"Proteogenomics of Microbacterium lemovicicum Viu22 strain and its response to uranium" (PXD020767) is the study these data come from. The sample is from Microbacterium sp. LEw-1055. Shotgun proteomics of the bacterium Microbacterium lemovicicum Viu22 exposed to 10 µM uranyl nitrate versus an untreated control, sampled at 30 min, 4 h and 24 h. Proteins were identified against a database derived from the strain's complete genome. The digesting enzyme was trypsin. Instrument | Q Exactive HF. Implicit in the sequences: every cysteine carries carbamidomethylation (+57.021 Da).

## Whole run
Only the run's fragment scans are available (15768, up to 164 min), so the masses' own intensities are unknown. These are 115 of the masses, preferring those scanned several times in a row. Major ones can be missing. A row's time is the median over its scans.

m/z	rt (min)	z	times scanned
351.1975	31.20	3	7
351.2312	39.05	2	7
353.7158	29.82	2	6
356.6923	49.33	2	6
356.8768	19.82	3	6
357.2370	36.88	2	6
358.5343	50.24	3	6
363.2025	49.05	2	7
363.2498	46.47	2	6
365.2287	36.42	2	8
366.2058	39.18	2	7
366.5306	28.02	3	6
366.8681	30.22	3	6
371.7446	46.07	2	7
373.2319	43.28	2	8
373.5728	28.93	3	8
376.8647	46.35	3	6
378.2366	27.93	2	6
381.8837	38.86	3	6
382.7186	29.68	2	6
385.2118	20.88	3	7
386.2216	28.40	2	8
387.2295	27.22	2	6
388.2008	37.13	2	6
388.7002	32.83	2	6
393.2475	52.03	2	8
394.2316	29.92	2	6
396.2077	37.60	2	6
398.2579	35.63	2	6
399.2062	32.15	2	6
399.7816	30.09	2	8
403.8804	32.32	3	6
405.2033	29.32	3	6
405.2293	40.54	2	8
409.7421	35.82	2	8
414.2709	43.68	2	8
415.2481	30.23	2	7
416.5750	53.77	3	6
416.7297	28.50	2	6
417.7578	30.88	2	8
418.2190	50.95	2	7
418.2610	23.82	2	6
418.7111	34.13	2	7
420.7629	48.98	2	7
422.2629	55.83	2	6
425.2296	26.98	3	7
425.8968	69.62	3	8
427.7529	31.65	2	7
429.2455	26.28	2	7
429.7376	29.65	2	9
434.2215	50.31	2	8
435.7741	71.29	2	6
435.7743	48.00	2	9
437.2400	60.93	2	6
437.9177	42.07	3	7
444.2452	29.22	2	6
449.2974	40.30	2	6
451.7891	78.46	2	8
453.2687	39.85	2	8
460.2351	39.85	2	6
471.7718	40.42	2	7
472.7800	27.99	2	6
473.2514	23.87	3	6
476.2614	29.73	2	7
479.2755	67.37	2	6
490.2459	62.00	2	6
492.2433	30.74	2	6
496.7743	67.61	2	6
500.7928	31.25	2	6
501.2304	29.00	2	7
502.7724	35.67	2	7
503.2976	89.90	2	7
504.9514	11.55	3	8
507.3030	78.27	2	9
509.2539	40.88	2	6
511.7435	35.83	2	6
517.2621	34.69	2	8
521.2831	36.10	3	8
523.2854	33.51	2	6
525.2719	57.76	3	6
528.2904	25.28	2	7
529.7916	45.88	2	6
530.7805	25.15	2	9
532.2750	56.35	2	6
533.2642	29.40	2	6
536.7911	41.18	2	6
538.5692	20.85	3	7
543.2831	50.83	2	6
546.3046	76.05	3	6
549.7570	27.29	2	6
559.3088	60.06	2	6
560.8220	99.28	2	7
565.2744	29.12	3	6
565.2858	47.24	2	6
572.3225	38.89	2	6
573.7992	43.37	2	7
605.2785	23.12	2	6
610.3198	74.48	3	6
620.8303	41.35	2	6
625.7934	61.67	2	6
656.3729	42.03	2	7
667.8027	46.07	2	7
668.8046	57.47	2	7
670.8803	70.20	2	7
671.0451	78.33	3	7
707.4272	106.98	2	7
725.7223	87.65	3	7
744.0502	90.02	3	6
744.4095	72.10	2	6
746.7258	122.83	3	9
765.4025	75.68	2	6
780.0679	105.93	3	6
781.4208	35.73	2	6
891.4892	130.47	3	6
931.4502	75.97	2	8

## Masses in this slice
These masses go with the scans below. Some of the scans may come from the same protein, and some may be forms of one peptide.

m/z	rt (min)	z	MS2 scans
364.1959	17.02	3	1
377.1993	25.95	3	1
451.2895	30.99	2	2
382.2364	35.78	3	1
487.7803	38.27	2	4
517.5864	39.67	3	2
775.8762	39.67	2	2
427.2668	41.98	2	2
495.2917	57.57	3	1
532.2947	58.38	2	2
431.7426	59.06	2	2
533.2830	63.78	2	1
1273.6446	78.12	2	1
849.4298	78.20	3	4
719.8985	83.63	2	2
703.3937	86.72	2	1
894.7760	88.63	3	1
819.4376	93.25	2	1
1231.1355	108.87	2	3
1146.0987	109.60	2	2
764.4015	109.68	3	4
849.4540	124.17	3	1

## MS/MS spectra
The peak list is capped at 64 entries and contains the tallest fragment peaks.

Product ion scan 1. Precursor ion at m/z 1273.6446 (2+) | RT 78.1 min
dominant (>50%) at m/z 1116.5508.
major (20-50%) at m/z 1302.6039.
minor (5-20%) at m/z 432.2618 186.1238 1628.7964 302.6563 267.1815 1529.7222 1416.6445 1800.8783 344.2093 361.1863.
Peak identities: y10+ (1116.5508); y12+ +GE (1302.6039); y13+ +N (1416.6445); y14+ +L (1529.7222); y15+ +V (1628.7964); y17+ +GD (1800.8783); b2+ +GK (186.1238); b4+ +VF (432.2618); b3-H2O+ (267.1815); internal VFN (361.1863)
Putative IDs: {"GKVFNVTGDVLNGEPGETVEVTER": 0.90}

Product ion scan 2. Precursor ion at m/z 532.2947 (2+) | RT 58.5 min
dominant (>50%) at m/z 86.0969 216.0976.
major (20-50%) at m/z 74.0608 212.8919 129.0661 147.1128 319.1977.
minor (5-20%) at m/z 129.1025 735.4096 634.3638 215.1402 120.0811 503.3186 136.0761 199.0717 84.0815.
Peak identities: y1+ +K (147.1128); y3+ +TA (319.1977); y5+ +AL (503.3186); y6+ +M (634.3638); y7+ +T (735.4096); b2+ +TN (216.0976); y1-H2O+ (129.1025); b2-NH3+ (199.0717); a1+ (74.0608); internal LT (215.1402); immonium K-NH3 (84.0815); immonium L/I (86.0969)
Putative IDs: {"TNLTMALTAK": 0.99}
From: (S)-3-amino-2-methylpropionate transaminase (NS220_16820, A0A147ESW7, Microbacterium testaceum)

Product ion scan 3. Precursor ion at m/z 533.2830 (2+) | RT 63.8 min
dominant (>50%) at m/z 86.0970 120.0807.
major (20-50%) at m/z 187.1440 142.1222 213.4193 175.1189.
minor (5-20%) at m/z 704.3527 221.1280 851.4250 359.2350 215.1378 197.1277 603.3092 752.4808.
Peak identities: y1+ +R (175.1189); y3+ +IA (359.2350); y5+ +ED (603.3092); y6+ +T (704.3527); y7+ +F (851.4250); b2+ +LT (215.1378); b2-H2O+ (197.1277); a2+ (187.1440); immonium L/I (86.0970); immonium F (120.0807)
Putative IDs: {"LTFTEDIAR": 0.99}

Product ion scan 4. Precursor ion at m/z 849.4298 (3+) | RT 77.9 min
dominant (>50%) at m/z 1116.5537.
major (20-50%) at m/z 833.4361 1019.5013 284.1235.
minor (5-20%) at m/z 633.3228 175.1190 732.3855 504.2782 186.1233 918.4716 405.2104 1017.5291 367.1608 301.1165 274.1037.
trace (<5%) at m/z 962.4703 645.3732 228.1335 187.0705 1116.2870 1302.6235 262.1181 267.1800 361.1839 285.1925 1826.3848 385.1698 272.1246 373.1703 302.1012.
The same neutral mass as scan 1, in a different charge state and at about the same time. Shared peaks include scan 1's b2+, y10+ and y12+.
Peak identities: y1+ +R (175.1190); y3+ +TE (405.2104); y4+ +V (504.2782); y5+ +E (633.3228); y6+ +V (732.3855); y7+ +T (833.4361); y8+ +E (962.4703); y9+ +G (1019.5013); y10+ +P (1116.5537); y12+ +GE (1302.6235); b2+ +GK (186.1233); b3+ +V (285.1925); b6+ +FNV (645.3732); b9+ +TGD (918.4716); b10+ +V (1017.5291); b3-H2O+ (267.1800); internal GE (187.0705); internal LN (228.1335); internal FN (262.1181); internal GDV (272.1246); internal TGD (274.1037); internal GEP (284.1235); internal NGE (301.1165); internal VTGD (373.1703); internal PGET (385.1698)
Putative IDs: {"GKVFNVTGDVLNGEPGETVEVTER": 0.99}

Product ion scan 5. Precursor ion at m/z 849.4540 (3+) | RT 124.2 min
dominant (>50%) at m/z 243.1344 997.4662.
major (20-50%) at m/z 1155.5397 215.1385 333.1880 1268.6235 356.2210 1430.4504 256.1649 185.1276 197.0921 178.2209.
Peak identities: y3+ +SAR (333.1880); y9+ (997.4662); y11+ +SA (1155.5397); y12+ +L (1268.6235); b2+ +EL (243.1344); b3+ +I (356.2210); a2+ (215.1385); internal LA (185.1276); internal LAA (256.1649)
Putative IDs: {"ELILAALAEGPSILSAPLHSDDSAR": 0.90}

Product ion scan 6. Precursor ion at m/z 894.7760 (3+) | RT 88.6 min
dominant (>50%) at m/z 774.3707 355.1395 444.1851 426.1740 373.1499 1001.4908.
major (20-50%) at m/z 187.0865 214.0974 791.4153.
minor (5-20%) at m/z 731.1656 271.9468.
Peak identities: y8+ (774.3707); y11+ +AGV (1001.4908); y16++ (791.4153); b3+ +EGW (373.1499); b4+ +A (444.1851); b3-H2O+ (355.1395); b4-H2O+ (426.1740)
Putative IDs: {"EGWAVQDTVDPDRLVAGVPSGTAGER": 0.60}

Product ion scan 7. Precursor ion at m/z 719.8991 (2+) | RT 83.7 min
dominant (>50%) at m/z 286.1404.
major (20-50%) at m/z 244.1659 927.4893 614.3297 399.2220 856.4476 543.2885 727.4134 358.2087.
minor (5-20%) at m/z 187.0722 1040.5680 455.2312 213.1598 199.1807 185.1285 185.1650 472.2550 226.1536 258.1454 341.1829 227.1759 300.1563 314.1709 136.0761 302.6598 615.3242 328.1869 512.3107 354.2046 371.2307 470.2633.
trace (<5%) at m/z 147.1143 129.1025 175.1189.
Peak identities: y1+ +K (147.1143); y2+ +P (244.1659); y3+ +N (358.2087); y4+ +N (472.2550); y5+ +A (543.2885); y6+ +A (614.3297); y7+ +I (727.4134); y8+ +E (856.4476); y9+ +A (927.4893); y10+ +L (1040.5680); b2+ +AD (187.0722); b3+ +V (286.1404); b4+ +L (399.2220); b5+ +L (512.3107); y1-H2O+ (129.1025); y2-H2O+ (226.1536); y3-NH3+ (341.1829); y4-NH3+ (455.2312); a3+ (258.1454); a4+ (371.2307); internal LA (185.1285); internal VL-CO (185.1650); internal LL-CO (199.1807); internal VL (213.1598); internal LL (227.1759); internal LAE (314.1709); internal DVL (328.1869)
Putative IDs: {"ADVLLAEIAANNPK": 0.99}

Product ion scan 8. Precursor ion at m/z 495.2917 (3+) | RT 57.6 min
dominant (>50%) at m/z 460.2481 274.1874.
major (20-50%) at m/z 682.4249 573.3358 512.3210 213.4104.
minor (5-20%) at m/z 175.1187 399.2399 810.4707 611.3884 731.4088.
Peak identities: y1+ +R (175.1187); y2+ +V (274.1874); y4+ +GE (460.2481); y5+ +L (573.3358); y7+ +GT (731.4088); b3+ +IRE (399.2399); b4+ +I (512.3210); b5+ +V (611.3884); b6+ +A (682.4249); b8+ +AG (810.4707)
Putative IDs: {"IREIVAAGTLGEVR": 0.99}

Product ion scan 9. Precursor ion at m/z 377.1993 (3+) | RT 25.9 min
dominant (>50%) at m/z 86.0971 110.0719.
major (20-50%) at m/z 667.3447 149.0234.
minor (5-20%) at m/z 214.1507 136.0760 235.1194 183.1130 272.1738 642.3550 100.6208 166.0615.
Peak identities: y2+ +PR (272.1738); b6+ (642.3550); immonium L/I (86.0971)
Putative IDs: {"LTDLQATDPR": 0.35}
From: (S)-3-amino-2-methylpropionate transaminase (NS220_16820, A0A147ESW7, Microbacterium testaceum), if the peptide is right

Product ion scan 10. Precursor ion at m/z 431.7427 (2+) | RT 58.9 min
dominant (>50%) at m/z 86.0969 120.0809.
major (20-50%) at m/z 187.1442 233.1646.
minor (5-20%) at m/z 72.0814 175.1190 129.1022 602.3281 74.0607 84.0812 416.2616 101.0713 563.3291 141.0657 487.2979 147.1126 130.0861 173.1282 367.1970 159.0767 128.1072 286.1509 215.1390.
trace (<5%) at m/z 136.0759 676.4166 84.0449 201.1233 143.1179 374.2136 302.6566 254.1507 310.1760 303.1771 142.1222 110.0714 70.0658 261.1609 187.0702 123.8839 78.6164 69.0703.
Peak identities: y1+ +R (175.1190); y2+ +Q (303.1771); y3+ +A (374.2136); y4+ +L (487.2979); y5+ +D (602.3281); b2+ +FL (261.1609); y2-NH3+ (286.1509); a2+ (233.1646); immonium Q-NH3 (84.0449); immonium L/I (86.0969); immonium Q (101.0713); immonium F (120.0809)
Putative IDs: {"FLDLAQR": 0.90}
From: 2-methylcitrate dehydratase (NS220_11020, A0A147EW24, Microbacterium testaceum)

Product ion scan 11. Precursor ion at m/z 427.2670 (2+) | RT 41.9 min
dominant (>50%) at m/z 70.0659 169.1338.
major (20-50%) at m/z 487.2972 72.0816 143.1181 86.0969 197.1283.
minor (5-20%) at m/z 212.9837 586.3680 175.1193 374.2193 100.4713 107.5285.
Peak identities: y1+ +R (175.1193); y3+ +QA (374.2193); y4+ +L (487.2972); y5+ +V (586.3680); a2+ (143.1181); internal VP-CO (169.1338); internal VP (197.1283); immonium P (70.0659); immonium V (72.0816); immonium L/I (86.0969)
Putative IDs: {"AVPVLQAR": 0.99}

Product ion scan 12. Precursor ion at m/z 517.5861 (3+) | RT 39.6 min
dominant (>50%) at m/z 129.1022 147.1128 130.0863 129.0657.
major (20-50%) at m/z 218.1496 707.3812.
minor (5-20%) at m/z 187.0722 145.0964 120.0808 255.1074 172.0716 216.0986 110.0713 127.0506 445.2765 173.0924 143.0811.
Peak identities: y1+ +K (147.1128); y2+ +A (218.1496); y4+ +NL (445.2765); b2+ +AG (129.0657); y1-H2O+ (129.1022); y1-NH3+ (130.0863); internal TA-CO (145.0964); internal GN (172.0716); internal TA (173.0924); internal AD (187.0722); internal NT (216.0986); immonium F (120.0808)
Putative IDs: {"AGNTADADKFDNLAK": 0.90}

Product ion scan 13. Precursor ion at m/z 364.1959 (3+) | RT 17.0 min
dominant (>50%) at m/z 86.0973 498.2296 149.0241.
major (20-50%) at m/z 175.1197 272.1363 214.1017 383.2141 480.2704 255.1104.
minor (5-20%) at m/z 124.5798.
Peak identities: y1+ +R (175.1197); y3+ +AH (383.2141); y4+ +P (480.2704); b2+ +DR (272.1363); b4+ +PE (498.2296); b2-NH3+ (255.1104); immonium L/I (86.0973)
Putative IDs: {"DRPEIPAHR": 0.99}

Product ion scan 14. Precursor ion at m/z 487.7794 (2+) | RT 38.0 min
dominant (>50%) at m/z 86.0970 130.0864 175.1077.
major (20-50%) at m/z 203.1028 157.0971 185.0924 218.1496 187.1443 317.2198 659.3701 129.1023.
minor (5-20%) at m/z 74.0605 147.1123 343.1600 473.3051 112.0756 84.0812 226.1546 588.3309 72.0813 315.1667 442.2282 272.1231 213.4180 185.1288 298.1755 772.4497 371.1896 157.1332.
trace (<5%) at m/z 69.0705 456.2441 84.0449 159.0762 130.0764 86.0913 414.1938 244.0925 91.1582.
Peak identities: y1+ +K (147.1123); y2+ +A (218.1496); y3+ +V (317.2198); y5+ +GV (473.3051); y6+ +D (588.3309); y7+ +A (659.3701); y8+ +I (772.4497); b2+ +TT (203.1028); y1-H2O+ (129.1023); y1-NH3+ (130.0864); b2-H2O+ (185.0924); b3-H2O+ (298.1755); a1+ (74.0605); a2+ (175.1077); internal GV (157.0971); internal IA-CO (157.1332); internal IA (185.1288); internal ADG (244.0925); internal DGV (272.1231); internal ADGV (343.1600); internal DGVV (371.1896); immonium V (72.0813); immonium K-NH3 (84.0812); immonium L/I (86.0970)
Putative IDs: {"TTIADGVVAK": 0.99}
From: Asp23/Gls24 family envelope stress response protein (F6W70_00595, A0AAD3ZZ12, Microbacterium maritypicum)

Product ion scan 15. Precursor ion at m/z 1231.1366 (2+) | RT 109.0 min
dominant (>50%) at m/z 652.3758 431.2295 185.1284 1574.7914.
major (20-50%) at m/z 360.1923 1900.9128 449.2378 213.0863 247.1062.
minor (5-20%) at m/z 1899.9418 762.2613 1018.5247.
Peak identities: y6+ (652.3758); y14+ (1574.7914); y17+ +PDL (1899.9418); b2+ +AI (185.1284); b4+ +YT (449.2378); b4-H2O+ (431.2295); internal PD (213.0863)
Putative IDs: {"AIYTLPDLPYDYAALEPHISAK": 0.60}

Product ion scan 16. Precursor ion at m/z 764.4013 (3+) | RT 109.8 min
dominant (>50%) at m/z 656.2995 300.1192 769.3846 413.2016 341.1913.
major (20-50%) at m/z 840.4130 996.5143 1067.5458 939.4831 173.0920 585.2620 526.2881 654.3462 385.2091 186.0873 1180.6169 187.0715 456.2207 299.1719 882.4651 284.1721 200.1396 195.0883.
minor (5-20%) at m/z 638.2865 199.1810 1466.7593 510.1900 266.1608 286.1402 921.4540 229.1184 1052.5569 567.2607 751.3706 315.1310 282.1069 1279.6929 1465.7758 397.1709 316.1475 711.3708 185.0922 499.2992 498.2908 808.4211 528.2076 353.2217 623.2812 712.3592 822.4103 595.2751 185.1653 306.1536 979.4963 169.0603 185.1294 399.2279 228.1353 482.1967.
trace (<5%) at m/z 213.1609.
Peak identities: y2+ +HK (284.1721); y3+ +G (341.1913); y4+ +D (456.2207); y5+ +E (585.2620); y6+ +A (656.2995); y7+ +I (769.3846); y8+ +L (882.4651); y9+ +N (996.5143); y10+ +A (1067.5458); y11+ +L (1180.6169); y12+ +V (1279.6929); y14+ +GE (1465.7758); b2+ +TA (173.0920); y2-H2O+ (266.1608); y6-H2O+ (638.2865); y7-H2O+ (751.3706); b8-H2O+ (808.4211); internal GE-H2O (169.0603); internal PS (185.0922); internal LA (185.1294); internal VL-CO (185.1653); internal QG (186.0873); internal GE (187.0715); internal GH (195.0883); internal NL-CO (200.1396); internal VL (213.1609); internal NL (228.1353); internal DL (229.1184); internal PSD-H2O (282.1069); internal GEV (286.1402); internal LQG (299.1719); internal PSD (300.1192); internal QGE (315.1310); internal SDL (316.1475); internal PSDL (413.2016); internal PSDLL (526.2881); internal PSDLLQ (654.3462)
Putative IDs: {"TAPSDLLQGEVLANLIAEDGHK": 0.99}

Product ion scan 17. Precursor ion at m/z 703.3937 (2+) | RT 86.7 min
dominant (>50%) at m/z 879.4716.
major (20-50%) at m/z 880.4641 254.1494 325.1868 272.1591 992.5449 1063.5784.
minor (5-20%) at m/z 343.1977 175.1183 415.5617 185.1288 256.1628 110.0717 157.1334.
Peak identities: y1+ +R (175.1183); y9+ (879.4716); y10+ +I (992.5449); y11+ +A (1063.5784); b3+ +ASL (272.1591); b4+ +A (343.1977); b3-H2O+ (254.1494); b4-H2O+ (325.1868); internal LA-CO (157.1334); internal LA (185.1288); internal LAA (256.1628)
Putative IDs: {"ASLAAIGGTGIFATR": 0.90}

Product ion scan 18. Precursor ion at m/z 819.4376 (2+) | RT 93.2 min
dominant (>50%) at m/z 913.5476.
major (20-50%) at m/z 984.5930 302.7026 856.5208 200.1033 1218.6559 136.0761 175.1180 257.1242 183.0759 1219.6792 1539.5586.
Peak identities: y1+ +R (175.1180); y8+ (856.5208); y9+ +G (913.5476); y10+ +A (984.5930); b2+ +AQ (200.1033); b3+ +G (257.1242); b2-NH3+ (183.0759); immonium Y (136.0761)
Putative IDs: {"AQGYSFAGPVSIALTR": 0.90}

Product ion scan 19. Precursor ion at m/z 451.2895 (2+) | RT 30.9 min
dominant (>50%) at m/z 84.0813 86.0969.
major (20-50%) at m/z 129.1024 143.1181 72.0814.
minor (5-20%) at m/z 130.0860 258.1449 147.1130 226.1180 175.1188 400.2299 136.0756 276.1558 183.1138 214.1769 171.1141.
Peak identities: y1+ +K (147.1130); y2+ +E (276.1558); y1-H2O+ (129.1024); y1-NH3+ (130.0860); y2-H2O+ (258.1449); b2-NH3+ (183.1138); immonium K-NH3 (84.0813); immonium L/I (86.0969)
Putative IDs: {"KAISLIEK": 0.70}
From: (S)-3-amino-2-methylpropionate transaminase (NS220_16820, A0A147ESW7, Microbacterium testaceum), if the peptide is right

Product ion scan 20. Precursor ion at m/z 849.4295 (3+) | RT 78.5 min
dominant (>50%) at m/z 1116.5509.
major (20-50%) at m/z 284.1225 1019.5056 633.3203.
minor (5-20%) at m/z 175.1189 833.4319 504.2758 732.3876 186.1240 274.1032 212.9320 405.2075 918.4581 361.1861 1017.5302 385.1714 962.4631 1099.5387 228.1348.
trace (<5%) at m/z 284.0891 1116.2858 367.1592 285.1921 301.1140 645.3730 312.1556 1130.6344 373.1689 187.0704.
The same precursor as scan 4. The peaks in common include that scan's y3+, y4+, y5+, y6+, y7+, y8+, y9+ and y10+.
Peak identities: y1+ +R (175.1189); y3+ +TE (405.2075); y4+ +V (504.2758); y5+ +E (633.3203); y6+ +V (732.3876); y7+ +T (833.4319); y8+ +E (962.4631); y9+ +G (1019.5056); y10+ +P (1116.5509); b2+ +GK (186.1240); b3+ +V (285.1921); b6+ +FNV (645.3730); b9+ +TGD (918.4581); b10+ +V (1017.5302); b11+ +L (1130.6344); y10-NH3+ (1099.5387); internal GE (187.0704); internal LN (228.1348); internal TGD (274.1032); internal GEP (284.1225); internal NGE (301.1140); internal VFN (361.1861); internal VTGD (373.1689); internal PGET (385.1714)
Putative IDs: {"GKVFNVTGDVLNGEPGETVEVTER": 0.99}

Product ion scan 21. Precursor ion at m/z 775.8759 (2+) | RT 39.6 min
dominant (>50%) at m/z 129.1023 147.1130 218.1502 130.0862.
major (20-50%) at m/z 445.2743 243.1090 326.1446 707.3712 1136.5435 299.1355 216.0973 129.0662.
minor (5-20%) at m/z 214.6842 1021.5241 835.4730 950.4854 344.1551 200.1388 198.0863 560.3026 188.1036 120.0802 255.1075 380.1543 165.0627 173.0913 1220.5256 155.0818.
The same neutral mass as scan 12, in a different charge state and at about the same time. Recurring here: scan 12's b2+, y1+, y2+ and y4+.
Peak identities: y1+ +K (147.1130); y2+ +A (218.1502); y4+ +NL (445.2743); y5+ +D (560.3026); y6+ +F (707.3712); y7+ +K (835.4730); y8+ +D (950.4854); y9+ +A (1021.5241); y10+ +D (1136.5435); b2+ +AG (129.0662); b3+ +N (243.1090); b4+ +T (344.1551); b12+ (1220.5256); y1-H2O+ (129.1023); y1-NH3+ (130.0862); y2-H2O+ (200.1388); b4-H2O+ (326.1446); internal TA-H2O (155.0818); internal TA (173.0913); internal NT-CO (188.1036); internal NT-H2O (198.0863); internal NT (216.0973); immonium F (120.0802)
Putative IDs: {"AGNTADADKFDNLAK": 0.99}

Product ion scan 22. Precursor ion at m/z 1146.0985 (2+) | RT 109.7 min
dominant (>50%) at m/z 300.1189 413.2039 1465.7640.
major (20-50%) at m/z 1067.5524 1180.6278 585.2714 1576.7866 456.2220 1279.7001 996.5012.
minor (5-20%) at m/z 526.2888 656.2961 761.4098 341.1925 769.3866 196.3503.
Same neutral mass as scan 16, in a different charge state and at about the same time. Shared peaks include scan 16's y5+, y6+, y7+, y9+, y10+, y11+, y12+ and y14+.
Peak identities: y3+ +GHK (341.1925); y4+ +D (456.2220); y5+ +E (585.2714); y6+ +A (656.2961); y7+ +I (769.3866); y9+ +NL (996.5012); y10+ +A (1067.5524); y11+ +L (1180.6278); y12+ +V (1279.7001); y14+ +GE (1465.7640); y15-NH3+ (1576.7866); internal PSD (300.1189); internal PSDL (413.2039); internal PSDLL (526.2888)
Putative IDs: {"TAPSDLLQGEVLANLIAEDGHK": 0.90}

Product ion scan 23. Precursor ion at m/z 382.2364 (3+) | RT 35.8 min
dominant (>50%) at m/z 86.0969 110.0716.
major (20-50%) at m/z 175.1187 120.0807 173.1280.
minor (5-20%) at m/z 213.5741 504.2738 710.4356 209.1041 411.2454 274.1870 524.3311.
Peak identities: y1+ +R (175.1187); y2+ +V (274.1870); y3+ +H (411.2454); y4+ +L (524.3311); y6+ +SV (710.4356); internal HA (209.1041); immonium L/I (86.0969); immonium H (110.0716)
Putative IDs: {"ILHASVLHVR": 0.99}

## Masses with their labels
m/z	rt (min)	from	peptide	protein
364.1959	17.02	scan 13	DRPEIPAHR	-
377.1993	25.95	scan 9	LTDLQATDPR (only a guess)	(S)-3-amino-2-methylpropionate transaminase (A0A147ESW7), if the peptide is right
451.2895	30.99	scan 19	KAISLIEK (uncertain)	(S)-3-amino-2-methylpropionate transaminase (A0A147ESW7), if the peptide is right
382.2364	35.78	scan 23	ILHASVLHVR	-
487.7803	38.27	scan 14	TTIADGVVAK	Asp23/Gls24 family envelope stress response protein (A0AAD3ZZ12)
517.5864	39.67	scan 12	AGNTADADKFDNLAK	-
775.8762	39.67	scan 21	AGNTADADKFDNLAK	-
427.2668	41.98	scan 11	AVPVLQAR	-
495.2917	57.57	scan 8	IREIVAAGTLGEVR	-
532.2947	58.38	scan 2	TNLTMALTAK	(S)-3-amino-2-methylpropionate transaminase (A0A147ESW7)
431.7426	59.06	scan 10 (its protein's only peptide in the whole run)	FLDLAQR	2-methylcitrate dehydratase (A0A147EW24) (rests on one peptide)
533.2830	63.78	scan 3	LTFTEDIAR	-
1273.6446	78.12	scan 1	GKVFNVTGDVLNGEPGETVEVTER	-
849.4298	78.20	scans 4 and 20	GKVFNVTGDVLNGEPGETVEVTER	-
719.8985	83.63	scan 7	ADVLLAEIAANNPK	-
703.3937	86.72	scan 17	ASLAAIGGTGIFATR	-
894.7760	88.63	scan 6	EGWAVQDTVDPDRLVAGVPSGTAGER (uncertain)	-
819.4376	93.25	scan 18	AQGYSFAGPVSIALTR	-
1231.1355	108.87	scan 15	AIYTLPDLPYDYAALEPHISAK (uncertain)	-
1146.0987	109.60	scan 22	TAPSDLLQGEVLANLIAEDGHK	-
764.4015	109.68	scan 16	TAPSDLLQGEVLANLIAEDGHK	-
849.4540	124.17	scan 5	ELILAALAEGPSILSAPLHSDDSAR	-